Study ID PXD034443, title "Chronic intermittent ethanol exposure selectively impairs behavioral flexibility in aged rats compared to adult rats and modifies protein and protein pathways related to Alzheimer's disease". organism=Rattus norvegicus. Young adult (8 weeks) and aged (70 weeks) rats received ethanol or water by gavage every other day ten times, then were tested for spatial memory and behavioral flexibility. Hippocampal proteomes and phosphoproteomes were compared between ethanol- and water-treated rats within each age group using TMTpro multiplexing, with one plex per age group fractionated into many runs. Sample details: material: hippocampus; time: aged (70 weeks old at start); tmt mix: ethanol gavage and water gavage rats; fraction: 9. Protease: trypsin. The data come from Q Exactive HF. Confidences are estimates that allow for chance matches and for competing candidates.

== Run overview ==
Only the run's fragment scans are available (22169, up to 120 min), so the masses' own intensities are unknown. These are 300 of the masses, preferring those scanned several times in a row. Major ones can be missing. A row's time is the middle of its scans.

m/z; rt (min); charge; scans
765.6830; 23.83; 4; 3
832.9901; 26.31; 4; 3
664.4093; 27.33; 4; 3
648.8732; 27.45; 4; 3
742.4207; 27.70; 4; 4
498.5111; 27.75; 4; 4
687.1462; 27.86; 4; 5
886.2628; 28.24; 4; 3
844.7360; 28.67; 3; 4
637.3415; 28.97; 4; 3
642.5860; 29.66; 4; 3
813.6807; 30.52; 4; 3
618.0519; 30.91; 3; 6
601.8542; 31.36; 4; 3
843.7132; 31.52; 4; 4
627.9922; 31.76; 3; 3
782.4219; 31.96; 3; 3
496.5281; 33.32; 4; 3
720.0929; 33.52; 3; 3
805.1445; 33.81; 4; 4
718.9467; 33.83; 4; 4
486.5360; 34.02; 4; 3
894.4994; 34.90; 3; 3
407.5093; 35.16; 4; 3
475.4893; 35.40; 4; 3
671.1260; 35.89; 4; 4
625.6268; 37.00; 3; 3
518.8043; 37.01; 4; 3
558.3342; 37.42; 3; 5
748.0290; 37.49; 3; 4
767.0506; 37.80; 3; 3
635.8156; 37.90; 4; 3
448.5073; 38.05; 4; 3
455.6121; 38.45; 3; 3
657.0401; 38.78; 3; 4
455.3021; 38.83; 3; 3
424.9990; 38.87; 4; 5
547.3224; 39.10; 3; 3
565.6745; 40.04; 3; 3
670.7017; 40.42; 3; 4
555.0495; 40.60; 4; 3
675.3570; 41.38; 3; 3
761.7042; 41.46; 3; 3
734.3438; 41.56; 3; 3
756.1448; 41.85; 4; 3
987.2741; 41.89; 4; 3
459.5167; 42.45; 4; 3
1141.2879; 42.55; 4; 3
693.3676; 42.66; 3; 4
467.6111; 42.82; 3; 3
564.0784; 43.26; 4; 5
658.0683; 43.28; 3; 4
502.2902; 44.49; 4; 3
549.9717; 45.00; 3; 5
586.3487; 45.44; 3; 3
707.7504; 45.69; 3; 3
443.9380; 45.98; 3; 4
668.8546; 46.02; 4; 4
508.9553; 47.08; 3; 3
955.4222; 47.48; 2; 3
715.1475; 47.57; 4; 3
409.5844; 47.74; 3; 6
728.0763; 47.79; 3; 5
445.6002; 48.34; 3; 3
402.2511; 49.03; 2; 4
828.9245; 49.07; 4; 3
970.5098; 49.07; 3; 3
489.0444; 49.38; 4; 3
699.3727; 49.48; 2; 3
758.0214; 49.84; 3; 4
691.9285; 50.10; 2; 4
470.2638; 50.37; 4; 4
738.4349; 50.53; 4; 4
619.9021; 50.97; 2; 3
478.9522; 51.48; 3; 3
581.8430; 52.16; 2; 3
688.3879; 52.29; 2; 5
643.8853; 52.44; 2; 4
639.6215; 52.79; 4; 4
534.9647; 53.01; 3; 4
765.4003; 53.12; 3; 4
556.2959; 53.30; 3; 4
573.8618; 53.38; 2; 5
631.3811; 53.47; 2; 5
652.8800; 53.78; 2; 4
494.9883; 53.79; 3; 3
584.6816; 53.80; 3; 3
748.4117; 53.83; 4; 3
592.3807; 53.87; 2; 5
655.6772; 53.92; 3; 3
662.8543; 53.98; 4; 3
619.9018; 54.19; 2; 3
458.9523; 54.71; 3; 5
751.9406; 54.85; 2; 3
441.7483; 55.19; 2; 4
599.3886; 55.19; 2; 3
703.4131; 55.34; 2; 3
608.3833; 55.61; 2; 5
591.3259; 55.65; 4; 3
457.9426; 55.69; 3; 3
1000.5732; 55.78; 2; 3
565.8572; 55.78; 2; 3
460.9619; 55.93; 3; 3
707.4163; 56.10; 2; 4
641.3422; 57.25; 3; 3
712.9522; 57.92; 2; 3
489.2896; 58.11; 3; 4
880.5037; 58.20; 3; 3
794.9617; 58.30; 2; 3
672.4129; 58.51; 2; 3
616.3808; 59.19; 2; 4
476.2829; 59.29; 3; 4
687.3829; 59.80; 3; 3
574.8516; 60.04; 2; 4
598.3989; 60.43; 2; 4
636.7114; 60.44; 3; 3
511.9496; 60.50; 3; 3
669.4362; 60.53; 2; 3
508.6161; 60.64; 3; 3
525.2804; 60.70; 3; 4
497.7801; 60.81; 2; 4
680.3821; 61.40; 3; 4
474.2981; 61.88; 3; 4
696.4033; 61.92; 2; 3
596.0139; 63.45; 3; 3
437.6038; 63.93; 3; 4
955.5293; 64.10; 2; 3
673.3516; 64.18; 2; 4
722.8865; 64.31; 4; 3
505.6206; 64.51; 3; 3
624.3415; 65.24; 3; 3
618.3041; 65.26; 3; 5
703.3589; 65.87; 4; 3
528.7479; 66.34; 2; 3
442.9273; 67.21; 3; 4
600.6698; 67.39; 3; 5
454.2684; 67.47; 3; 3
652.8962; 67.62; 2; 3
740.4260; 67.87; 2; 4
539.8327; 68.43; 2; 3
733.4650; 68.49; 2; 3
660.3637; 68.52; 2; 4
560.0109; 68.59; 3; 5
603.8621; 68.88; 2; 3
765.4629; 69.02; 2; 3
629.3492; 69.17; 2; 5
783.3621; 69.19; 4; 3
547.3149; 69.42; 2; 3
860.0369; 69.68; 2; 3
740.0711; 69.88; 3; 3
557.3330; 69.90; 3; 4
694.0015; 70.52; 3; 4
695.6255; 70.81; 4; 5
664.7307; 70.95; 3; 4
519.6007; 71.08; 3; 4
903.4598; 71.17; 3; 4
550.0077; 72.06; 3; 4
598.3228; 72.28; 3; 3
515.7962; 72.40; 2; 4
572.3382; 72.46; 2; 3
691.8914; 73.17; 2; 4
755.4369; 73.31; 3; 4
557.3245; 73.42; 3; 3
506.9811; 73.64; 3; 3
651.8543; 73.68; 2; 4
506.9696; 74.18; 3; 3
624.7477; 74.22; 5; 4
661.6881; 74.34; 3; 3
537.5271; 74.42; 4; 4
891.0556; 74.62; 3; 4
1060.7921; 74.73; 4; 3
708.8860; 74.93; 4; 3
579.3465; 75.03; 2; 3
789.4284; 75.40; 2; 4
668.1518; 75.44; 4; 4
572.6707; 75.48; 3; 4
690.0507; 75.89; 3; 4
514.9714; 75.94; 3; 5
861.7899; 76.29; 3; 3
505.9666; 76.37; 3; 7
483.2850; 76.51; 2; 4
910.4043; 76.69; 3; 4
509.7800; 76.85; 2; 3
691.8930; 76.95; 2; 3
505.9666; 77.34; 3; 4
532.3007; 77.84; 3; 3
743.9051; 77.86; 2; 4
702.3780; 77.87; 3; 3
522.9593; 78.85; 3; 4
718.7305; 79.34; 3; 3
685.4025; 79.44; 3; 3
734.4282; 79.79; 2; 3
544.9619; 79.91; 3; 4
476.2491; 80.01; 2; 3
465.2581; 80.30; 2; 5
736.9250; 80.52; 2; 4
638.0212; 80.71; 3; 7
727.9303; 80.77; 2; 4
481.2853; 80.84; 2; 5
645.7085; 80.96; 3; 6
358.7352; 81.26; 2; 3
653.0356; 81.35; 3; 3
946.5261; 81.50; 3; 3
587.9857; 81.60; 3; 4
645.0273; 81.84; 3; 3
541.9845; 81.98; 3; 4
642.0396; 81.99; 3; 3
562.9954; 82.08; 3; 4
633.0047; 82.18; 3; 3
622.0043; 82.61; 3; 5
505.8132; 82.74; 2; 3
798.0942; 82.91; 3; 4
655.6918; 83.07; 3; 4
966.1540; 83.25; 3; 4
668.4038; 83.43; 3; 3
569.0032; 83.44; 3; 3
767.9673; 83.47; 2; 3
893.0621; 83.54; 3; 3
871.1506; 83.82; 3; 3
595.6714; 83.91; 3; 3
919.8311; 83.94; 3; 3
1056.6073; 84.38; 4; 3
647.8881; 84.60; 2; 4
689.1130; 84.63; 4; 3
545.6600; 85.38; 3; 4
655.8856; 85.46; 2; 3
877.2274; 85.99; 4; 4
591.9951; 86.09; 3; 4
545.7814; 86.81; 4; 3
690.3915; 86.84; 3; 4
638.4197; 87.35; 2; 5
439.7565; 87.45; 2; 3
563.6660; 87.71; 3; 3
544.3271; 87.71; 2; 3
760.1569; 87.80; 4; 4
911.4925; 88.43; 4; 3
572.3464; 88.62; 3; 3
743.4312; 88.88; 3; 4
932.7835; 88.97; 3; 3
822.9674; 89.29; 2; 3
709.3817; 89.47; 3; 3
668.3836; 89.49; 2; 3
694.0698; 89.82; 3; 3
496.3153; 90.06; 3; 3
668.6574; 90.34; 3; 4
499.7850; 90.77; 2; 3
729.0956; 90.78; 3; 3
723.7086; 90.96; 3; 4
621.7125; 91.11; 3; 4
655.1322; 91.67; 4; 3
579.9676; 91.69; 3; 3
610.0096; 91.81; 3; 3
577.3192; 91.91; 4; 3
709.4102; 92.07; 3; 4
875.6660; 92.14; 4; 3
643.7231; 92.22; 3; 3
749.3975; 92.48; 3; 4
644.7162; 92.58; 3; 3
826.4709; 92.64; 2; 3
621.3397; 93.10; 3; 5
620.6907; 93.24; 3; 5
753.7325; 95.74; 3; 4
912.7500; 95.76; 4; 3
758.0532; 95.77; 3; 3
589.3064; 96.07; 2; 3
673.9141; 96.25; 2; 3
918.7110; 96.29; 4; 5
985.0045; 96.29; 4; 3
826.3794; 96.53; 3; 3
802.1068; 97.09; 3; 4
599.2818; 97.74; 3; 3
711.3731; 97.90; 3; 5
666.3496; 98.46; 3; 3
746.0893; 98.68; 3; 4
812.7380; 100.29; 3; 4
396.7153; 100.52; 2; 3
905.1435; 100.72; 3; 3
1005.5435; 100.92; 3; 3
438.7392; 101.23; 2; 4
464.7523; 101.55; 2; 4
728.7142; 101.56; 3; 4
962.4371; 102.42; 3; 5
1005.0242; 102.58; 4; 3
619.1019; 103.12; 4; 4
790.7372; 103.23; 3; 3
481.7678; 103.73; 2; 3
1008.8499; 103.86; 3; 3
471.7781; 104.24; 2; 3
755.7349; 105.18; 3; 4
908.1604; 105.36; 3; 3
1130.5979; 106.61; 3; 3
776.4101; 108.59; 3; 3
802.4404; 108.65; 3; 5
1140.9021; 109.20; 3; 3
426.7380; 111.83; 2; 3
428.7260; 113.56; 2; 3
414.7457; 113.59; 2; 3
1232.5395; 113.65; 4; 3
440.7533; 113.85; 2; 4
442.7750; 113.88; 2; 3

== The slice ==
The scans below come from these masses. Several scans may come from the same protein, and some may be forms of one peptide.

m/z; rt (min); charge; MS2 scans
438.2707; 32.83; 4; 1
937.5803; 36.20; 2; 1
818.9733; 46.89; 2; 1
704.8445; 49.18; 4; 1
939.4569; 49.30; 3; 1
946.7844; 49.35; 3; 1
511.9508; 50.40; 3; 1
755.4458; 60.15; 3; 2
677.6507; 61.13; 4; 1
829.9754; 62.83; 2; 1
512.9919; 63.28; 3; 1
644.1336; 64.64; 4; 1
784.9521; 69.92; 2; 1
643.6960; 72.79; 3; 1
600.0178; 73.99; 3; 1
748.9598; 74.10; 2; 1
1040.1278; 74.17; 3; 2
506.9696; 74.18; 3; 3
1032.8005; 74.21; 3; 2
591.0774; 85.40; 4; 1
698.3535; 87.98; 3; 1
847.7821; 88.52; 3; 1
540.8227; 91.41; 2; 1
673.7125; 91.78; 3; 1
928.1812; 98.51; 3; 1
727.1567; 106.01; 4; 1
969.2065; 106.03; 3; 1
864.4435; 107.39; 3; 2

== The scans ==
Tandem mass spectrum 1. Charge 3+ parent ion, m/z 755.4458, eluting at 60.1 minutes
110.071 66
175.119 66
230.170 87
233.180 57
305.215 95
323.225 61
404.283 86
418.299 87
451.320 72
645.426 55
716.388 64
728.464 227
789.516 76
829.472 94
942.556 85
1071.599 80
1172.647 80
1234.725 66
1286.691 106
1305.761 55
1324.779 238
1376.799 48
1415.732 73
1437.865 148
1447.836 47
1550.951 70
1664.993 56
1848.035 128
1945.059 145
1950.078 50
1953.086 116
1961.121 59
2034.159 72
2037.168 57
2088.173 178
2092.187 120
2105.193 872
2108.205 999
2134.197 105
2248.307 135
Annotation: 175.119 [y1+] | 418.299 [b1+] | 1305.761 [b6-H2O+] | 305.215 [cleaved tag]
Sequence: (tmtpro)-IK(tmtpro)ENTEIINQLQGR
Reliability: toss-up
Protein: Spectrin repeat containing nuclear envelope protein 1 (Syne1, A0ABK0LEP2), if the peptide is right

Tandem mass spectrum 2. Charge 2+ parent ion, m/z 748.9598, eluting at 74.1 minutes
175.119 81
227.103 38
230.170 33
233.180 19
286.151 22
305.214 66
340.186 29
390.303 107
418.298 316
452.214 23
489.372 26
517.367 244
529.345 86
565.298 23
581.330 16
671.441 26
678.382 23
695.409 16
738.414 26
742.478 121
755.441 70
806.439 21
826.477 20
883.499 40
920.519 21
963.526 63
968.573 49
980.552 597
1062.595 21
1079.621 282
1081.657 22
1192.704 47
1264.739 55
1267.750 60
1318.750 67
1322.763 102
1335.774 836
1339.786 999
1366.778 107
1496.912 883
Annotation: 175.119 [y1+] | 529.345 [y4+] | 755.441 [y6+] | 826.477 [y7+] | 883.499 [y8+] | 980.552 [y9+] | 1079.621 [y10+] | 418.298 [b1+] | 517.367 [b2+] | 671.441 [b4+] | 742.478 [b5+] | 968.573 [b7+] | 1081.657 [b8+] | 286.151 [y2-NH3+] | 738.414 [y6-NH3+] | 963.526 [y9-NH3+] | 1062.595 [y10-NH3+] | 390.303 [a1+] | 489.372 [a2+] | 1496.912 [precursor+] | 340.186 [internal PEL] | 452.214 [internal PGAPE] | 565.298 [internal PGAPEL] | 581.330 [internal PELLQ] | 305.214 [cleaved tag]
Sequence: (tmtpro)-IVPGAPELLQR
Reliability: near certain
Protein: Chronophin (Pdxp, Q8VD52)

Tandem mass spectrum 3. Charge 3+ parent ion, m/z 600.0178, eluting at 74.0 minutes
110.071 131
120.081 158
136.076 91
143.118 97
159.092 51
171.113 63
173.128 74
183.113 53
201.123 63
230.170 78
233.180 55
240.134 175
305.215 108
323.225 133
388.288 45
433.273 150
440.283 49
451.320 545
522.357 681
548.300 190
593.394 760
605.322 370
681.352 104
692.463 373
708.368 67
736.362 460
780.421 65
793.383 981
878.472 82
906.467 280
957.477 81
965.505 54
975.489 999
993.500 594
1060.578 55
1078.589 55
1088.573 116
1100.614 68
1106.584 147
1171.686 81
Annotation: 451.320 [y1+] | 522.357 [y2+] | 593.394 [y3+] | 692.463 [y4+] | 433.273 [b1+] | 548.300 [b2+] | 605.322 [b3+] | 736.362 [b4+] | 793.383 [b5+] | 906.467 [b6+] | 993.500 [b7+] | 1106.584 [b8+] | 975.489 [b7-H2O+] | 1088.573 [b8-H2O+] | 708.368 [a4+] | 878.472 [a6+] | 965.505 [a7+] | 1078.589 [a8+] | 143.118 [internal GL-CO] | 171.113 [internal GL] | 173.128 [internal LS-CO] | 183.113 [internal LS-H2O] | 201.123 [internal LS] | 305.215 [cleaved tag]
Sequence: (tmtpro)-QN(deam)GMGLSIVAAK(tmtpro)
Reliability: near certain
Protein: Afadin (Afdn, O35889)

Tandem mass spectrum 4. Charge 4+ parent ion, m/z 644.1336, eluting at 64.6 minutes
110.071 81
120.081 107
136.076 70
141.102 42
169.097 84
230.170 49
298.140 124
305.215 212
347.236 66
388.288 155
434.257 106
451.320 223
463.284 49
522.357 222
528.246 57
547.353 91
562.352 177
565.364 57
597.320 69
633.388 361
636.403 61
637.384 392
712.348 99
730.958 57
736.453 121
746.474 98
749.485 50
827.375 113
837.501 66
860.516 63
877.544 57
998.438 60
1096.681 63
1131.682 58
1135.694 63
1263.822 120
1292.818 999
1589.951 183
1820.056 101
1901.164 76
Annotation: 451.320 [y1+] | 522.357 [y2+] | 637.384 [y3+] | 736.453 [y4+] | 837.501 [y5+] | 463.284 [b2+] | 562.352 [b3+] | 633.388 [b4+] | 746.474 [b5+] | 860.516 [b6+] | 1292.818 [b7+] | 730.958 [b9++] | 1589.951 [b10+] | 1820.056 [b12-H2O+] | 141.102 [internal PA-CO] | 169.097 [internal PA] | 298.140 [internal PAE] | 547.353 [internal NK(tmtpro)] | 120.081 [imm. F] | 305.215 [cleaved tag]
Sequence: (tmtpro)-TGVAINK(tmtpro)PAEFTVDAK(tmtpro)
Reliability: near certain
Protein: Filamin A (Flna, A0A8I5ZV49)

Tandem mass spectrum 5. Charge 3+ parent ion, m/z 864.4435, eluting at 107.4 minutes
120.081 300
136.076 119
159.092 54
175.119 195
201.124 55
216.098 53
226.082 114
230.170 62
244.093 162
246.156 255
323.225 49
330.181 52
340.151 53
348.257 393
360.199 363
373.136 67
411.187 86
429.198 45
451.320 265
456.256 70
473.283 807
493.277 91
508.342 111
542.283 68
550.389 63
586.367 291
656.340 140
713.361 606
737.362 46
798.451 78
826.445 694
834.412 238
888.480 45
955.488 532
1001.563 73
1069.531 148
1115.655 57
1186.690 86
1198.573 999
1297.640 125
Annotation: 175.119 [y1+] | 246.156 [y2+] | 360.199 [y3+] | 473.283 [y4+] | 586.367 [y5+] | 737.362 [y6+] | 834.412 [y7+] | 493.277 [b2+] | 656.340 [b3+] | 713.361 [b4+] | 826.445 [b5+] | 955.488 [b6+] | 1069.531 [b7+] | 1198.573 [b8+] | 1297.640 [b9+] | 456.256 [y4-NH3+] | 798.451 [a5+] | 201.124 [internal LS] | 216.098 [internal EN-CO] | 226.082 [internal EN-H2O] | 244.093 [internal EN] | 373.136 [internal ENE] | 120.081 [imm. F] | 136.076 [imm. Y]
Sequence: (tmtpro)-GMYGIENEVFLSLPC(triox)ILNAR
Reliability: very likely
Protein: L-lactate dehydrogenase B chain (Ldhb, P42123)

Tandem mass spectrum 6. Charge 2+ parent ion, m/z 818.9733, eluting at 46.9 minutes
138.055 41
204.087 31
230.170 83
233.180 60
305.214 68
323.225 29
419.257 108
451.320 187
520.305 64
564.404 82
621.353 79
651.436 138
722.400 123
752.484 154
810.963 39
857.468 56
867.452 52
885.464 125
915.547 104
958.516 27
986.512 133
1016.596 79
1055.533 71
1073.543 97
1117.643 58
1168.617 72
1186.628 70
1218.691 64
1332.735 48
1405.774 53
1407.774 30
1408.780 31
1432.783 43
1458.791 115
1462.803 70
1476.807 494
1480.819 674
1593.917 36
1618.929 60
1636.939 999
Annotation: 451.320 [y1+] | 564.404 [y2+] | 651.436 [y3+] | 752.484 [y4+] | 915.547 [y5+] | 1016.596 [y6+] | 1117.643 [y7+] | 1218.691 [y8+] | 419.257 [b1+] | 520.305 [b2+] | 621.353 [b3+] | 722.400 [b4+] | 885.464 [b5+] | 986.512 [b6+] | 1073.543 [b7+] | 1186.628 [b8+] | 867.452 [b5-H2O+] | 1055.533 [b7-H2O+] | 1168.617 [b8-H2O+] | 857.468 [a5+] | 958.516 [a6+] | 1636.939 [precursor+] | 305.214 [cleaved tag]
Sequence: (tmtpro)-NTTTYTSLK(tmtpro)
Reliability: near certain
Protein: Calcium-independent phospholipase A2-gamma (Pnpla8, D3ZRC4)

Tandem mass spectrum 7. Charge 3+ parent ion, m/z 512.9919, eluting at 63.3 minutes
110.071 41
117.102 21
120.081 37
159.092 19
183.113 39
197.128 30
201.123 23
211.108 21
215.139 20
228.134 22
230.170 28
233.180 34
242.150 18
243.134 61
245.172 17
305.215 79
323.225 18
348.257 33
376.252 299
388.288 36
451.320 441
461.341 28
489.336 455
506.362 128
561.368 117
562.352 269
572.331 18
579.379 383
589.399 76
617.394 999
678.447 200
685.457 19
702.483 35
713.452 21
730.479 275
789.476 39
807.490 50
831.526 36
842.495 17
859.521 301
Annotation: 451.320 [y1+] | 579.379 [y2+] | 678.447 [y3+] | 807.490 [y4+] | 376.252 [b1+] | 489.336 [b2+] | 617.394 [b3+] | 730.479 [b4+] | 859.521 [b5+] | 561.368 [y2-H2O+] | 562.352 [y2-NH3+] | 789.476 [y4-H2O+] | 713.452 [b4-NH3+] | 842.495 [b5-NH3+] | 348.257 [a1+] | 461.341 [a2+] | 589.399 [a3+] | 702.483 [a4+] | 831.526 [a5+] | 215.139 [internal LE-CO] | 228.134 [internal VQ] | 242.150 [internal LQ] | 243.134 [internal LE] | 305.215 [cleaved tag]
Sequence: (tmtpro)-ALQLEVQK(tmtpro)
Reliability: near certain
Protein: Kinectin 1 (Ktn1, A0A8I6A4W2)

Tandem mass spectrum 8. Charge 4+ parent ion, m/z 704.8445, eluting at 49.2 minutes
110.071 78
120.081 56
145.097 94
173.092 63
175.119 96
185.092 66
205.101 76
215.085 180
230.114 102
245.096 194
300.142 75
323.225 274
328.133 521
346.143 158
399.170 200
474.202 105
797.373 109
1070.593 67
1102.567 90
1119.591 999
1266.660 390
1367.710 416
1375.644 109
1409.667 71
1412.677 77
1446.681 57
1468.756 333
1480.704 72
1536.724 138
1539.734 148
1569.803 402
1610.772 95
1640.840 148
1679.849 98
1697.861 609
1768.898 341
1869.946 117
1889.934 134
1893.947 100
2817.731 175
Annotation: 175.119 [y1+]
Sequence: (tmtpro)-DLQQQMEQGQQGGQAGPGQEELR
Reliability: toss-up
Protein: Spectrin repeat containing nuclear envelope protein 1 (Syne1, A0ABK0LEP2), if the peptide is right

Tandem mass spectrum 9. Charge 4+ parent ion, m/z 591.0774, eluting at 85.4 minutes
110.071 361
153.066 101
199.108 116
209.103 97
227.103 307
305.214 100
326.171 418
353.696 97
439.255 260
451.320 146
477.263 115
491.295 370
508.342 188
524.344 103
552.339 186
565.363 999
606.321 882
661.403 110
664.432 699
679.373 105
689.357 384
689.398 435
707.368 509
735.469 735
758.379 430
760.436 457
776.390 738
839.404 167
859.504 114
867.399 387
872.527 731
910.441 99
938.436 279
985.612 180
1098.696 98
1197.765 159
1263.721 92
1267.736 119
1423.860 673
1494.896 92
Annotation: 451.320 [y1+] | 508.342 [y2+] | 565.363 [y3+] | 664.432 [y4+] | 735.469 [y5+] | 872.527 [y6+] | 985.612 [y7+] | 1098.696 [y8+] | 1197.765 [y9+] | 1423.860 [y11+] | 1494.896 [y12+] | 491.295 [b1+] | 606.321 [b2+] | 707.368 [b3+] | 867.399 [b4+] | 938.436 [b5+] | 689.357 [b3-H2O+] | 679.373 [a3+] | 839.404 [a4+] | 910.441 [a5+] | 199.108 [internal PE-CO] | 209.103 [internal HA] | 227.103 [internal PE] | 326.171 [internal PEV] | 439.255 [internal PEVI] | 552.339 [internal PEVIL] | 689.398 [internal PEVILH] | 110.071 [imm. H] | 305.214 [cleaved tag]
Sequence: (tmtpro)-WDTC(cam)APEVILHAVGGK(tmtpro)
Reliability: near certain
Protein: 3'(2'),5'-bisphosphate nucleotidase 1 (Bpnt1, Q9Z1N4)

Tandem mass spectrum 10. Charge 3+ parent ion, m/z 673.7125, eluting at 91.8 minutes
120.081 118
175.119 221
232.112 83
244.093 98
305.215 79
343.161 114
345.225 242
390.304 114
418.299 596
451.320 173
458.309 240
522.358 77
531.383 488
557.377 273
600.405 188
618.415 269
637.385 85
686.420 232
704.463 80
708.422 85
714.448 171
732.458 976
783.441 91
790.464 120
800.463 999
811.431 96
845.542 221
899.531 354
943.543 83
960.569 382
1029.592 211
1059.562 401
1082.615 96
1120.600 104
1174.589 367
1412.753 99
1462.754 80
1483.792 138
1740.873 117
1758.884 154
Annotation: 175.119 [y1+] | 345.225 [y3+] | 458.309 [y4+] | 557.377 [y5+] | 686.420 [y6+] | 800.463 [y7+] | 899.531 [y8+] | 1059.562 [y9+] | 1174.589 [y10+] | 418.299 [b1+] | 531.383 [b2+] | 618.415 [b3+] | 732.458 [b4+] | 845.542 [b5+] | 960.569 [b6+] | 1120.600 [b7+] | 1462.754 [b10+] | 783.441 [y7-NH3+] | 600.405 [b3-H2O+] | 714.448 [b4-H2O+] | 943.543 [b6-NH3+] | 390.304 [a1+] | 704.463 [a4+] | 244.093 [internal NE] | 343.161 [internal NLD] | 305.215 [cleaved tag]
Sequence: (tmtpro)-IISNLDC(cam)VNEVIGIR
Reliability: near certain
Protein: Protein phosphatase 2 scaffold subunit A alpha (Ppp2r1a, A0ABK0M661)

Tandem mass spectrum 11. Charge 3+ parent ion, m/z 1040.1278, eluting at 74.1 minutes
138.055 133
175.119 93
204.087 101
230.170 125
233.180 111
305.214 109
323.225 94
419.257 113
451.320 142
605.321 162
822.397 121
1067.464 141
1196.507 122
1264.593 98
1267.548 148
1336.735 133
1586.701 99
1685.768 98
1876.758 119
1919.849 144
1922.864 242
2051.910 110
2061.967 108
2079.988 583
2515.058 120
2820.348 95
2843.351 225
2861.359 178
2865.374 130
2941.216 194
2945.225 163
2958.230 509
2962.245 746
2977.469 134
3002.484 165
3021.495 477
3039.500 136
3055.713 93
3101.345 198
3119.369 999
Annotation: 451.320 [y1+] | 2051.910 [y15+] | 419.257 [b1+] | 605.321 [b3+] | 1067.464 [b7+] | 1876.758 [b14+] | 305.214 [cleaved tag]
Sequence: (tmtpro)-NADMSEDMQQDAVDC(cam)ATQAMEK(tmtpro) with a sodium ion in place of a proton (+21.982 Da) (unlocalised)
Reliability: toss-up
Protein: Dynein light chain 2, cytoplasmic (Dynll2, Q78P75), if the peptide is right

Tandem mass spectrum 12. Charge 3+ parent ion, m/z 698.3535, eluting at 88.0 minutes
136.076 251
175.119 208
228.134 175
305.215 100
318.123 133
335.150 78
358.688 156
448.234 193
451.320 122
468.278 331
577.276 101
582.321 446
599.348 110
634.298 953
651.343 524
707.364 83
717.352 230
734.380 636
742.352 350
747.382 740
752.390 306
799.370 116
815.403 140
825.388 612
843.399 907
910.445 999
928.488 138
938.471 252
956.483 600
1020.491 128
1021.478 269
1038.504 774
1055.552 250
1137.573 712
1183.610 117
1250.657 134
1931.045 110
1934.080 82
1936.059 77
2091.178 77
Annotation: 175.119 [y1+] | 335.150 [y2+] | 448.234 [y3+] | 577.276 [y4+] | 634.298 [y5+] | 747.382 [y6+] | 910.445 [y7+] | 1038.504 [y8+] | 1137.573 [y9+] | 1250.657 [y10+] | 468.278 [b1+] | 582.321 [b2+] | 742.352 [b3+] | 843.399 [b4+] | 956.483 [b5+] | 1055.552 [b6+] | 1183.610 [b7+] | 318.123 [y2-NH3+] | 1020.491 [y8-H2O+] | 1021.478 [y8-NH3+] | 825.388 [b4-H2O+] | 938.471 [b5-H2O+] | 815.403 [a4+] | 928.488 [a5+] | 228.134 [internal VQ] | 136.076 [imm. Y] | 305.215 [cleaved tag]
Sequence: (tmtpro)-YNC(cam)TIVQYIGELC(cam)R
Reliability: near certain
Protein: Arachidonate--CoA ligase (Slc27a4, A6JTS4)

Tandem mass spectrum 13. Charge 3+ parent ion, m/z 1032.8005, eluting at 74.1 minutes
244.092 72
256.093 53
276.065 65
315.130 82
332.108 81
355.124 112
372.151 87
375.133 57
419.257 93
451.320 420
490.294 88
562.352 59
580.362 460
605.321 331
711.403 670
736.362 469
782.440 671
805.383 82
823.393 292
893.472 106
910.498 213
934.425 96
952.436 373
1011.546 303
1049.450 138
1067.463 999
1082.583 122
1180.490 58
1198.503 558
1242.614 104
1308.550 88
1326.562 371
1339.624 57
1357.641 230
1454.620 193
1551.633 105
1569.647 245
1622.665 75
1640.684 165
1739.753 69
Annotation: 451.320 [y1+] | 580.362 [y2+] | 711.403 [y3+] | 782.440 [y4+] | 910.498 [y5+] | 1011.546 [y6+] | 1082.583 [y7+] | 1242.614 [y8+] | 1357.641 [y9+] | 419.257 [b1+] | 490.294 [b2+] | 605.321 [b3+] | 736.362 [b4+] | 823.393 [b5+] | 952.436 [b6+] | 1067.463 [b7+] | 1198.503 [b8+] | 1326.562 [b9+] | 1454.620 [b10+] | 1569.647 [b11+] | 1640.684 [b12+] | 1739.753 [b13+] | 562.352 [y2-H2O+] | 893.472 [y5-NH3+] | 1339.624 [y9-H2O+] | 805.383 [b5-H2O+] | 934.425 [b6-H2O+] | 1049.450 [b7-H2O+] | 1180.490 [b8-H2O+] | 1308.550 [b9-H2O+] | 1551.633 [b11-H2O+] | 1622.665 [b12-H2O+] | 244.092 [internal QD] | 276.065 [internal DC(cam)] | 315.130 [internal QDA] | 332.108 [internal SED] | 372.151 [internal QQD] | 375.133 [internal DMQ]
Sequence: (tmtpro)-NADMSEDMQQDAVDC(cam)ATQAMEK(tmtpro)
Reliability: near certain
Protein: Dynein light chain 2, cytoplasmic (Dynll2, Q78P75)

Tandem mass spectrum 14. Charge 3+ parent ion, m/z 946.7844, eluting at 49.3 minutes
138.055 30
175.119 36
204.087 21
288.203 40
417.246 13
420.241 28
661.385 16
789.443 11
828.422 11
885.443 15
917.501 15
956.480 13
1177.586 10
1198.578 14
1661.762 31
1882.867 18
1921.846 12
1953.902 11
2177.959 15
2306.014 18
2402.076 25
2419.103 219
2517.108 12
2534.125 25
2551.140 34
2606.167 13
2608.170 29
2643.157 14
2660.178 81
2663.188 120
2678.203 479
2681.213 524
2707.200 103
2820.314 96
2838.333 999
Annotation: no assignments
Sequence: not identified

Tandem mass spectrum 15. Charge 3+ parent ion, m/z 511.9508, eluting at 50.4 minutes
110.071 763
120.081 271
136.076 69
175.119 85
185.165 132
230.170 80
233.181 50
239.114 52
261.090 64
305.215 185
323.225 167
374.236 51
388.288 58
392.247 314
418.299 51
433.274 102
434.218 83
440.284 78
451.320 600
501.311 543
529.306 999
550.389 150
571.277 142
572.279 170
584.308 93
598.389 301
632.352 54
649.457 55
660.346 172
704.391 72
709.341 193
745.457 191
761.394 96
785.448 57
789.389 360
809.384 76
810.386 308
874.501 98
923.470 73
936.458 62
Annotation: 451.320 [y1+] | 598.389 [y2+] | 745.457 [y3+] | 874.501 [y4+] | 392.247 [b1+] | 529.306 [b2+] | 660.346 [b3+] | 789.389 [b4+] | 936.458 [b5+] | 501.311 [a2+] | 632.352 [a3+] | 761.394 [a4+] | 261.090 [internal ME] | 110.071 [imm. H] | 120.081 [imm. F] | 305.215 [cleaved tag]
Sequence: (tmtpro)-SHMEFFK(tmtpro)
Reliability: near certain
Protein: Spectrin repeat containing nuclear envelope protein 1 (Syne1, A0ABK0LEP2)

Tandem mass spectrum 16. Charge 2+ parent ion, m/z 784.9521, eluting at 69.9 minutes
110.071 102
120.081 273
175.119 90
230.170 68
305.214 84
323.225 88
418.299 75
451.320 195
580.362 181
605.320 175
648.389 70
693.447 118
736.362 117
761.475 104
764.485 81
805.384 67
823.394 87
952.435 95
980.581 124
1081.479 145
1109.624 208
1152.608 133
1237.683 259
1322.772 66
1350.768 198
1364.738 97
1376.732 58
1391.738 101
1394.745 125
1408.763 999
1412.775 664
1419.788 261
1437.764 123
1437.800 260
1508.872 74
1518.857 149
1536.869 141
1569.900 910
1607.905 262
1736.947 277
Annotation: 175.119 [y1+] | 418.299 [b1+] | 648.389 [b3+] | 761.475 [b4+] | 305.214 [cleaved tag]
Sequence: (tmtpro)-LTELYQQTIR
Reliability: very likely
Protein: Spectrin repeat containing nuclear envelope protein 1 (Syne1, A0ABK0LEP2)

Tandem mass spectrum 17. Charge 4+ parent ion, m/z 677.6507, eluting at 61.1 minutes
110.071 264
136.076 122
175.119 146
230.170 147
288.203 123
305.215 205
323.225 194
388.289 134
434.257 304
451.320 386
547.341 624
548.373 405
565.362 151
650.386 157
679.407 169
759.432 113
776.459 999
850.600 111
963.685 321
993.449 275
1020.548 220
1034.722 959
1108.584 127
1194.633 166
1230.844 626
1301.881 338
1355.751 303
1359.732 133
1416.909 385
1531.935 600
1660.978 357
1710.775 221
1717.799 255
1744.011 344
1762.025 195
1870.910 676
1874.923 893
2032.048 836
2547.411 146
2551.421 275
Annotation: 451.320 [y1+] | 565.362 [y2+] | 679.407 [y3+] | 776.459 [y4+] | 850.600 [b2+] | 963.685 [b3+] | 1034.722 [b4+] | 1230.844 [b6+] | 1301.881 [b7+] | 1416.909 [b8+] | 1531.935 [b9+] | 1660.978 [b10+] | 1762.025 [b11+] | 759.432 [y4-NH3+] | 1744.011 [b11-H2O+] | 305.215 [cleaved tag]
Sequence: (tmtpro)-K(tmtpro)LIAPVADDETAVPNNK(tmtpro)
Reliability: near certain
Protein: L-lactate dehydrogenase B chain (Ldhb, P42123)

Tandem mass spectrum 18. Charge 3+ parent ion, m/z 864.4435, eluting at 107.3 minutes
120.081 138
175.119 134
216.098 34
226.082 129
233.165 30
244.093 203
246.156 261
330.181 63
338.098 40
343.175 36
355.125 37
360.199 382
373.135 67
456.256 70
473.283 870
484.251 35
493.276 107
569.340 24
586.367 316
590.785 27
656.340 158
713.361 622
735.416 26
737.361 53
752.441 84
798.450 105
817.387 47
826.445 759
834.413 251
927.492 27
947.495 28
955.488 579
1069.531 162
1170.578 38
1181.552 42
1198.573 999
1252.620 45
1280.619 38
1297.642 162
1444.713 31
The same precursor as scan 5 and at about the same time. The peaks in common include that scan's b9+, y1+, y2+, y3+, y4+, y5+, y6+ and y7+.
Annotation: 175.119 [y1+] | 246.156 [y2+] | 360.199 [y3+] | 473.283 [y4+] | 586.367 [y5+] | 737.361 [y6+] | 834.413 [y7+] | 947.495 [y8+] | 493.276 [b2+] | 656.340 [b3+] | 713.361 [b4+] | 826.445 [b5+] | 955.488 [b6+] | 1069.531 [b7+] | 1198.573 [b8+] | 1297.642 [b9+] | 1444.713 [b10+] | 343.175 [y3-NH3+] | 456.256 [y4-NH3+] | 569.340 [y5-NH3+] | 817.387 [y7-NH3+] | 1181.552 [b8-NH3+] | 1280.619 [b9-NH3+] | 798.450 [a5+] | 927.492 [a6+] | 1170.578 [a8+] | 216.098 [internal EN-CO] | 226.082 [internal EN-H2O] | 244.093 [internal EN] | 355.125 [internal ENE-H2O] | 373.135 [internal ENE] | 120.081 [imm. F]
Sequence: (tmtpro)-GMYGIENEVFLSLPC(triox)ILNAR
Reliability: very likely
Protein: L-lactate dehydrogenase B chain (Ldhb, P42123)

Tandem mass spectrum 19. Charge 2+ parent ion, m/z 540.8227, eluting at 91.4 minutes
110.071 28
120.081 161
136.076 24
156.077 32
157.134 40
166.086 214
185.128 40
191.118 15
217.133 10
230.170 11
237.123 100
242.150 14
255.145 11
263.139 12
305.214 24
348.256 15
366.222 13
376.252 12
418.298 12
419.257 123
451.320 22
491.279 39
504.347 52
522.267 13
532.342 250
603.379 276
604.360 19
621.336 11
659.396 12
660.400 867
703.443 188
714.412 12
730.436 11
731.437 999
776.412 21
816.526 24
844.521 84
Annotation: 166.086 [y1+] | 237.123 [y2+] | 419.257 [b1+] | 532.342 [b2+] | 603.379 [b3+] | 660.400 [b4+] | 731.437 [b5+] | 844.521 [b6+] | 714.412 [b5-NH3+] | 504.347 [a2+] | 703.443 [a5+] | 816.526 [a6+] | 157.134 [internal IA-CO] | 185.128 [internal IA] | 242.150 [internal IAG] | 120.081 [imm. F] | 305.214 [cleaved tag]
Sequence: (tmtpro)-NIAGALAF
Reliability: near certain
Protein: Afadin (Afdn, O35889)

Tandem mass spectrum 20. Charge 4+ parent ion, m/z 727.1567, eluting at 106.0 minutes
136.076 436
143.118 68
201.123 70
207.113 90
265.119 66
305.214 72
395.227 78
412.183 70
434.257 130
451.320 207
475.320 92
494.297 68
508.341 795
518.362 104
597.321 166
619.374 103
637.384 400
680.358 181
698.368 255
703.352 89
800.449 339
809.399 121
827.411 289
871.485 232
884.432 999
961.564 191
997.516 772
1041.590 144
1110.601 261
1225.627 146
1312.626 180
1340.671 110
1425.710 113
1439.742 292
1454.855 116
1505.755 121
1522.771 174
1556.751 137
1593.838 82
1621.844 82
Annotation: 451.320 [y1+] | 508.341 [y2+] | 637.384 [y3+] | 800.449 [y4+] | 871.485 [y5+] | 1041.590 [y7+] | 434.257 [b1+] | 597.321 [b2+] | 698.368 [b3+] | 827.411 [b4+] | 884.432 [b5+] | 997.516 [b6+] | 1110.601 [b7+] | 1225.627 [b8+] | 619.374 [y3-H2O+] | 680.358 [b3-H2O+] | 809.399 [b4-H2O+] | 1522.771 [b11-NH3+] | 201.123 [internal VT] | 265.119 [internal YT] | 136.076 [imm. Y] | 305.214 [cleaved tag]
Sequence: (tmtpro)-EYTEGLLDNVTVLIGIAYEGK(tmtpro)
Reliability: near certain
Protein: 3'(2'),5'-bisphosphate nucleotidase 1 (Bpnt1, Q9Z1N4)

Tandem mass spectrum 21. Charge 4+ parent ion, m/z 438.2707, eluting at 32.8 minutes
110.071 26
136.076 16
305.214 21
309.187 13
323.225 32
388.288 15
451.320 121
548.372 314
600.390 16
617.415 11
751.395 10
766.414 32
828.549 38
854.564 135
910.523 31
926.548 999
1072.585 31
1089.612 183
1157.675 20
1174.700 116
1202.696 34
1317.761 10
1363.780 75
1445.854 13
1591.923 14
Annotation: 451.320 [y1+] | 548.372 [y2+] | 617.415 [b2+] | 926.548 [b5+] | 1089.612 [b6+] | 1202.696 [b7+] | 600.390 [b2-NH3+] | 1072.585 [b6-NH3+] | 1174.700 [a7+] | 136.076 [imm. Y] | 305.214 [cleaved tag]
Sequence: (tmtpro)-RRPPDYIPK(tmtpro)
Reliability: near certain
Protein: Afadin (Afdn, O35889)

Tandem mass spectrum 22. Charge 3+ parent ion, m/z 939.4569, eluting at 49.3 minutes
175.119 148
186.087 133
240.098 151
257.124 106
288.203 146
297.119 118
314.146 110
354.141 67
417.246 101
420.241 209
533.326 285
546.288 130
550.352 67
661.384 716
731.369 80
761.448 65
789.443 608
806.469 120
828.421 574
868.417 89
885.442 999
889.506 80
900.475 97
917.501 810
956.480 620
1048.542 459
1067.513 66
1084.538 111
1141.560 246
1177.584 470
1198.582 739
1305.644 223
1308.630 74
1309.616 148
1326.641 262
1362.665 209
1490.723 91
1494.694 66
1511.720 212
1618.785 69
Annotation: 175.119 [y1+] | 288.203 [y2+] | 417.246 [y3+] | 546.288 [y4+] | 731.369 [y6+] | 828.421 [y7+] | 885.442 [y8+] | 956.480 [y9+] | 1084.538 [y10+] | 1141.560 [y11+] | 1198.582 [y12+] | 1326.641 [y13+] | 1511.720 [y15+] | 420.241 [b1+] | 533.326 [b2+] | 661.384 [b3+] | 789.443 [b4+] | 917.501 [b5+] | 1048.542 [b6+] | 1177.584 [b7+] | 1305.644 [b8+] | 1362.665 [b9+] | 1490.723 [b10+] | 1618.785 [b11+] | 868.417 [y8-NH3+] | 1067.513 [y10-NH3+] | 1308.630 [y13-H2O+] | 1309.616 [y13-NH3+] | 1494.694 [y15-NH3+] | 900.475 [b5-NH3+] | 761.448 [a4+] | 889.506 [a5+] | 186.087 [internal QG] | 257.124 [internal QQ] | 314.146 [internal QGQ]
Sequence: (tmtpro)-DLQQQMEQGQQGGQAGPGQEELR
Reliability: near certain
Protein: Spectrin repeat containing nuclear envelope protein 1 (Syne1, A0ABK0LEP2)

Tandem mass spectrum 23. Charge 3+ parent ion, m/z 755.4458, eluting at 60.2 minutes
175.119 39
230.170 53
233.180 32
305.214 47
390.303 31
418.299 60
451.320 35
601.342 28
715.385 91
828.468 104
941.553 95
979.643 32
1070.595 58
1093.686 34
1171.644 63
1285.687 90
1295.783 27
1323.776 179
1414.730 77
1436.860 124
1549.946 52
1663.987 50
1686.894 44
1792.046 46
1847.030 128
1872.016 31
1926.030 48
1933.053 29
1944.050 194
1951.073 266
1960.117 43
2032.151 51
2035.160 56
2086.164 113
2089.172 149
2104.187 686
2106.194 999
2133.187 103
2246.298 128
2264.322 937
Annotation: 175.119 [y1+] | 601.342 [y5+] | 715.385 [y6+] | 828.468 [y7+] | 941.553 [y8+] | 1070.595 [y9+] | 1171.644 [y10+] | 1285.687 [y11+] | 1414.730 [y12+] | 1847.030 [y13+] | 418.299 [b1+] | 979.643 [b3+] | 1093.686 [b4+] | 1323.776 [b6+] | 1436.860 [b7+] | 1549.946 [b8+] | 1663.987 [b9+] | 1792.046 [b10+] | 390.303 [a1+] | 1295.783 [a6+] | 2264.322 [precursor+] | 305.214 [cleaved tag]
Sequence: (tmtpro)-IK(tmtpro)ENTEIINQLQGR
Reliability: near certain
Protein: Spectrin repeat containing nuclear envelope protein 1 (Syne1, A0ABK0LEP2)

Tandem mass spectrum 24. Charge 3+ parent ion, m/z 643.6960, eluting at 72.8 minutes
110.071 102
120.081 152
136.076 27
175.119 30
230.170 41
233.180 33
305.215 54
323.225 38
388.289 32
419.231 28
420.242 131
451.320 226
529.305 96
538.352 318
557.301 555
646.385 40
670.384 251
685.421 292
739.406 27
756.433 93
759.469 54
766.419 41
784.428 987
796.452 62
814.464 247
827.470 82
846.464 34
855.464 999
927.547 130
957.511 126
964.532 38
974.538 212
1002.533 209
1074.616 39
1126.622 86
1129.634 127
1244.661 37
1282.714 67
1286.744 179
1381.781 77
Annotation: 451.320 [y1+] | 538.352 [y2+] | 685.421 [y3+] | 814.464 [y4+] | 927.547 [y5+] | 1074.616 [y6+] | 420.242 [b1+] | 557.301 [b2+] | 670.384 [b3+] | 784.428 [b4+] | 855.464 [b5+] | 1002.533 [b6+] | 1244.661 [b8+] | 796.452 [y4-H2O+] | 766.419 [b4-H2O+] | 419.231 [b5-H2O++] | 529.305 [a2+] | 756.433 [a4+] | 827.470 [a5+] | 974.538 [a6+] | 110.071 [imm. H] | 120.081 [imm. F] | 305.215 [cleaved tag]
Sequence: (tmtpro)-DHLNAFLEFSK(tmtpro)
Reliability: near certain
Protein: Spectrin repeat containing nuclear envelope protein 1 (Syne1, A0ABK0LEP2)

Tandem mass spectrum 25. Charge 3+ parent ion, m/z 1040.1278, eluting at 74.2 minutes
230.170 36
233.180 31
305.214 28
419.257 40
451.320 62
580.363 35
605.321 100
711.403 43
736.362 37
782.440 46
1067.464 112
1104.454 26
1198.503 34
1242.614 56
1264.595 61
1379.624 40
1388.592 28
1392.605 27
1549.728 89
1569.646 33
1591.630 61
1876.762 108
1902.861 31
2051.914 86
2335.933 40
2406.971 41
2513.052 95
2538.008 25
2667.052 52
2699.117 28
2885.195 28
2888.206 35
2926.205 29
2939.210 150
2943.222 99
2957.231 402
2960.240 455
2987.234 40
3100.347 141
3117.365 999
Relative to scan 13, this peptide measures about 21.98 Da heavier. Shared peaks include that scan's b7+, b8+, b11+, y1+, y2+, y3+, y4+ and y8+. Shifted by that mass: that scan's y9+ to 1379.624.
Annotation: 451.320 [y1+] | 580.363 [y2+] | 711.403 [y3+] | 782.440 [y4+] | 1242.614 [y8+] | 1379.624 [y9+] | 1549.728 [y11+] | 2051.914 [y15+] | 419.257 [b1+] | 605.321 [b3+] | 736.362 [b4+] | 1067.464 [b7+] | 1198.503 [b8+] | 1569.646 [b11+] | 1876.762 [b14+] | 1902.861 [y14-H2O+] | 305.214 [cleaved tag]
Sequence: (tmtpro)-NADMSEDMQQDAVDC(cam)ATQAMEK(tmtpro) and a sodium ion in place of a proton (+21.982 Da), position not fixed by the fragments
Reliability: very likely
Protein: Dynein light chain 2, cytoplasmic (Dynll2, Q78P75)

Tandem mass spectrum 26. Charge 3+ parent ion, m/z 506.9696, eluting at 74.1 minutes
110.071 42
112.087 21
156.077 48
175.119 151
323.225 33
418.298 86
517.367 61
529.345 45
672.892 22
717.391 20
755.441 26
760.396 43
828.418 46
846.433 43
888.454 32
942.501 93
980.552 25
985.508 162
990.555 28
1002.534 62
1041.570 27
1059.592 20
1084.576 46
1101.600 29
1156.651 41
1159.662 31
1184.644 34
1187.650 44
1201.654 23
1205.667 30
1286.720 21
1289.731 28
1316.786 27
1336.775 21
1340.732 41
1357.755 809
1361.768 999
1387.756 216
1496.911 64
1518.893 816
Annotation: 175.119 [y1+] | 529.345 [y4+] | 1002.534 [y9+] | 1101.600 [y10+] | 418.298 [b1+] | 517.367 [b2+] | 990.555 [b7+] | 760.396 [y6-NH3+] | 888.454 [y8-NH3+] | 985.508 [y9-NH3+] | 1084.576 [y10-NH3+] | 1518.893 [precursor+] | 112.087 [imm. R-NH3]
Sequence: (tmtpro)-IVPGAPELLQR with a sodium ion in place of a proton (+21.982 Da); the site is not settled
Reliability: toss-up
Protein: Chronophin (Pdxp, Q8VD52), if the peptide is right

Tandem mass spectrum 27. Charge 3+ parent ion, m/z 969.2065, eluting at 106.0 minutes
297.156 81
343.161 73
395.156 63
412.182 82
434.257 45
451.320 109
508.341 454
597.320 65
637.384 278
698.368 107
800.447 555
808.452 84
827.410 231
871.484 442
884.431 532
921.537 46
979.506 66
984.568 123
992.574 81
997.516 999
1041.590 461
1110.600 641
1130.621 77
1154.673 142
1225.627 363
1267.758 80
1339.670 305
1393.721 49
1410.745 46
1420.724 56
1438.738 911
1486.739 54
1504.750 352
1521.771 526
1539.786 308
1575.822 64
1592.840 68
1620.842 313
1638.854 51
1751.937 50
Same neutral mass as scan 20, at another charge and at about the same time. Shared peaks include scan 20's b7+, b8+, y1+, y2+, y3+, y4+, y5+ and y7+.
Annotation: 451.320 [y1+] | 508.341 [y2+] | 637.384 [y3+] | 800.447 [y4+] | 871.484 [y5+] | 984.568 [y6+] | 1041.590 [y7+] | 1154.673 [y8+] | 1267.758 [y9+] | 434.257 [b1+] | 597.320 [b2+] | 698.368 [b3+] | 827.410 [b4+] | 884.431 [b5+] | 997.516 [b6+] | 1110.600 [b7+] | 1225.627 [b8+] | 1339.670 [b9+] | 1438.738 [b10+] | 1539.786 [b11+] | 1638.854 [b12+] | 1751.937 [b13+] | 979.506 [b6-H2O+] | 1420.724 [b10-H2O+] | 1521.771 [b11-H2O+] | 1620.842 [b12-H2O+] | 1410.745 [a10+] | 343.161 [internal LDN]
Sequence: (tmtpro)-EYTEGLLDNVTVLIGIAYEGK(tmtpro)
Reliability: near certain
Protein: 3'(2'),5'-bisphosphate nucleotidase 1 (Bpnt1, Q9Z1N4)

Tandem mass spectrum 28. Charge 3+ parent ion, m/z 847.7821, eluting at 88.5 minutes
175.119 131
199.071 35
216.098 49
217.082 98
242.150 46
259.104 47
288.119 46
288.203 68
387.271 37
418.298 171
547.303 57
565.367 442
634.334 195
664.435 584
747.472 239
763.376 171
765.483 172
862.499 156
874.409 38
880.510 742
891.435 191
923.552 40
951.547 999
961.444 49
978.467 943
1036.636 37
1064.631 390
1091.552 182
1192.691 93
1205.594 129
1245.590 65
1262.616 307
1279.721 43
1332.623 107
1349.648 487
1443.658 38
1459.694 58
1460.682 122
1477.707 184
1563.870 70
Annotation: 175.119 [y1+] | 288.203 [y2+] | 387.271 [y3+] | 547.303 [y4+] | 634.334 [y5+] | 763.376 [y6+] | 891.435 [y7+] | 978.467 [y8+] | 1091.552 [y9+] | 1205.594 [y10+] | 1262.616 [y11+] | 1349.648 [y12+] | 1477.707 [y13+] | 418.298 [b1+] | 565.367 [b2+] | 664.435 [b3+] | 765.483 [b4+] | 880.510 [b5+] | 951.547 [b6+] | 1064.631 [b7+] | 1192.691 [b8+] | 1279.721 [b9+] | 1563.870 [b12+] | 874.409 [y7-NH3+] | 961.444 [y8-NH3+] | 1245.590 [y11-NH3+] | 1332.623 [y12-NH3+] | 1459.694 [y13-H2O+] | 1460.682 [y13-NH3+] | 747.472 [b4-H2O+] | 862.499 [b5-H2O+] | 923.552 [a6+] | 1036.636 [a7+] | 199.071 [internal TD-H2O] | 216.098 [internal QS] | 217.082 [internal TD] | 242.150 [internal LQ] | 259.104 [internal SGN] | 288.119 [internal TDA]
Sequence: (tmtpro)-LFVTDALQSGNISQESC(cam)VLR
Reliability: near certain
Protein: Complex I assembly factor TMEM126B, mitochondrial (Tmem126b, B2RZD2)

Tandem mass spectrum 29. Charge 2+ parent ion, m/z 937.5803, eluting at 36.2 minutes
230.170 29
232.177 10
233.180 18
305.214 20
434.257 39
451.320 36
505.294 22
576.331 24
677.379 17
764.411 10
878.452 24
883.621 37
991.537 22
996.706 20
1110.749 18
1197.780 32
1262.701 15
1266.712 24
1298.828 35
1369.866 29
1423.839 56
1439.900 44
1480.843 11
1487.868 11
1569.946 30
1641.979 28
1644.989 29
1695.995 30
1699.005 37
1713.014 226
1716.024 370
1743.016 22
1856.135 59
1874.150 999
Annotation: 451.320 [y1+] | 883.621 [y2+] | 996.706 [y3+] | 1110.749 [y4+] | 1197.780 [y5+] | 1298.828 [y6+] | 1369.866 [y7+] | 434.257 [b1+] | 505.294 [b2+] | 576.331 [b3+] | 677.379 [b4+] | 764.411 [b5+] | 878.452 [b6+] | 991.537 [b7+] | 1423.839 [b8+] | 1874.150 [precursor+] | 305.214 [cleaved tag]
Sequence: (tmtpro)-EAATSNLK(tmtpro)K(tmtpro)
Reliability: near certain
Protein: Protein phosphatase 2 scaffold subunit A alpha (Ppp2r1a, A0ABK0M661)

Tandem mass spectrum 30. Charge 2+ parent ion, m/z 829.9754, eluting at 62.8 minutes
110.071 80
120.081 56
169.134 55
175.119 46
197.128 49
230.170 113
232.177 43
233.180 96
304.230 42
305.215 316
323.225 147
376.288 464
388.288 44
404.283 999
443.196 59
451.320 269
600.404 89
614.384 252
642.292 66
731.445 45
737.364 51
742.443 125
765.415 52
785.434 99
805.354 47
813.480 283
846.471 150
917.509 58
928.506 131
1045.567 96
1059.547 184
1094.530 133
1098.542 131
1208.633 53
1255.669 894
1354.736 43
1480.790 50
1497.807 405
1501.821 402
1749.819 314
Annotation: 451.320 [y1+] | 614.384 [y2+] | 742.443 [y3+] | 813.480 [y4+] | 928.506 [y5+] | 1059.547 [y6+] | 1255.669 [y8+] | 404.283 [b1+] | 600.404 [b3+] | 731.445 [b4+] | 846.471 [b5+] | 917.509 [b6+] | 1045.567 [b7+] | 1208.633 [b8+] | 376.288 [a1+] | 169.134 [internal PV-CO] | 197.128 [internal PV] | 443.196 [internal PVMD] | 642.292 [internal PVMDAQ] | 305.215 [cleaved tag]
Sequence: (tmtpro)-VPVMDAQYK(tmtpro)
Reliability: near certain
Protein: Spectrin repeat containing nuclear envelope protein 1 (Syne1, A0ABK0LEP2)

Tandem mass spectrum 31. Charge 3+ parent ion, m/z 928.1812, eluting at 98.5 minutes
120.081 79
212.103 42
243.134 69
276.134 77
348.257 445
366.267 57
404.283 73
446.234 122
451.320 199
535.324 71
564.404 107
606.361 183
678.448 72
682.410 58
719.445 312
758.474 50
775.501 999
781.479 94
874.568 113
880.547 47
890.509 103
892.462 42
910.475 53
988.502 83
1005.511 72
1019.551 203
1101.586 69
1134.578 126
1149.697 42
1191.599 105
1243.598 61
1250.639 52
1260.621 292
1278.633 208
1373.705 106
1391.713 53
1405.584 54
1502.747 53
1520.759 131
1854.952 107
Annotation: 451.320 [y1+] | 564.404 [y2+] | 678.448 [y3+] | 775.501 [y4+] | 874.568 [y5+] | 1149.697 [y7+] | 404.283 [b1+] | 535.324 [b2+] | 606.361 [b3+] | 719.445 [b4+] | 890.509 [b6+] | 1019.551 [b7+] | 1134.578 [b8+] | 1191.599 [b9+] | 1278.633 [b10+] | 1391.713 [b11+] | 1520.759 [b12+] | 758.474 [y4-NH3+] | 1260.621 [b10-H2O+] | 1373.705 [b11-H2O+] | 1502.747 [b12-H2O+] | 1250.639 [a10+] | 212.103 [internal PN] | 243.134 [internal IE] | 276.134 [internal FQ] | 120.081 [imm. F]
Sequence: (tmtpro)-VMALGNEDGSIEIFQVPNLK(tmtpro)
Reliability: near certain
Protein: Gem-associated protein 5 (Gemin5, D3ZGD0)

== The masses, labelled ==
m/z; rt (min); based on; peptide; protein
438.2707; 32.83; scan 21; (tmtpro)-RRPPDYIPK(tmtpro); Afdn
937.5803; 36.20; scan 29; (tmtpro)-EAATSNLK(tmtpro)K(tmtpro); Ppp2r1a
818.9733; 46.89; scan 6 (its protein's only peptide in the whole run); (tmtpro)-NTTTYTSLK(tmtpro); Pnpla8 (rests on one peptide)
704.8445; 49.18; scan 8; (tmtpro)-DLQQQMEQGQQGGQAGPGQEELR (uncertain); Syne1, if the peptide is right
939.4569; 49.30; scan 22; (tmtpro)-DLQQQMEQGQQGGQAGPGQEELR; Syne1
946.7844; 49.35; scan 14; unknown; -
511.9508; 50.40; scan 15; (tmtpro)-SHMEFFK(tmtpro); Syne1
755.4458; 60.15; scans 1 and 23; (tmtpro)-IK(tmtpro)ENTEIINQLQGR; Syne1
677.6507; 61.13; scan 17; (tmtpro)-K(tmtpro)LIAPVADDETAVPNNK(tmtpro); Ldhb
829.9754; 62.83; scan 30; (tmtpro)-VPVMDAQYK(tmtpro); Syne1
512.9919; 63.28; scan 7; (tmtpro)-ALQLEVQK(tmtpro); Ktn1
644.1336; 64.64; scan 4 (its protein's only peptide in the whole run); (tmtpro)-TGVAINK(tmtpro)PAEFTVDAK(tmtpro); Flna (rests on one peptide)
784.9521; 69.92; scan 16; (tmtpro)-LTELYQQTIR; Syne1
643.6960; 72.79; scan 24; (tmtpro)-DHLNAFLEFSK(tmtpro); Syne1
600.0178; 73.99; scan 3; (tmtpro)-QN(deam)GMGLSIVAAK(tmtpro); Afdn
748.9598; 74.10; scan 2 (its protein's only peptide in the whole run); (tmtpro)-IVPGAPELLQR; Pdxp (rests on one peptide)
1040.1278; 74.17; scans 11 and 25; (tmtpro)-NADMSEDMQQDAVDC(cam)ATQAMEK(tmtpro) + a sodium ion in place of a proton (+21.982 Da) (site open); Dynll2
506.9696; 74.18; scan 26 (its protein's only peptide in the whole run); (tmtpro)-IVPGAPELLQR plus a sodium ion in place of a proton (+21.982 Da), site not determined (only a guess); Pdxp, if the peptide is right (rests on one peptide)
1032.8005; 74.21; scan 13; (tmtpro)-NADMSEDMQQDAVDC(cam)ATQAMEK(tmtpro); Dynll2
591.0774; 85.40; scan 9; (tmtpro)-WDTC(cam)APEVILHAVGGK(tmtpro); Bpnt1
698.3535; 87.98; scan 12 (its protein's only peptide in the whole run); (tmtpro)-YNC(cam)TIVQYIGELC(cam)R; Slc27a4 (rests on one peptide)
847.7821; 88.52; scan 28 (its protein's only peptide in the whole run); (tmtpro)-LFVTDALQSGNISQESC(cam)VLR; Tmem126b (rests on one peptide)
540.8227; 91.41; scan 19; (tmtpro)-NIAGALAF; Afdn
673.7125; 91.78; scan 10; (tmtpro)-IISNLDC(cam)VNEVIGIR; Ppp2r1a
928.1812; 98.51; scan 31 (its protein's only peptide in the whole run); (tmtpro)-VMALGNEDGSIEIFQVPNLK(tmtpro); Gemin5 (rests on one peptide)
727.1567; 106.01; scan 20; (tmtpro)-EYTEGLLDNVTVLIGIAYEGK(tmtpro); Bpnt1
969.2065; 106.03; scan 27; (tmtpro)-EYTEGLLDNVTVLIGIAYEGK(tmtpro); Bpnt1
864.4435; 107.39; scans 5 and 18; (tmtpro)-GMYGIENEVFLSLPC(triox)ILNAR; Ldhb

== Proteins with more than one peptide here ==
- Scans 3, 19 and 21: 3 peptides of Afadin (Afdn, O35889). These scans cover residues 345-353, 690-697 and 1022-1033 of its 1829 residues.
- Scans 5, 17 and 18: 2 peptides of L-lactate dehydrogenase B chain (Ldhb, P42123). These scans cover residues 7-23 and 280-299 of its 334 residues.
- Scans 9, 20 and 27: 2 peptides of 3'(2'),5'-bisphosphate nucleotidase 1 (Bpnt1, Q9Z1N4). These scans cover residues 124-144 and 246-261 of its 308 residues.
- Scans 10 and 29: 2 peptides of Protein phosphatase 2 scaffold subunit A alpha (Ppp2r1a, A0ABK0M661). These scans cover residues 384-398 and 460-468 of its 593 residues.
- Scans 15, 16, 22, 23, 24 and 30: 6 peptides of Spectrin repeat containing nuclear envelope protein 1 (Syne1, A0ABK0LEP2). These scans cover residues 746-754, 1281-1303, 5022-5028, 5208-5221, 5492-5501 and 6840-6850 of its 8820 residues. Scans 1 and 8 may belong here too.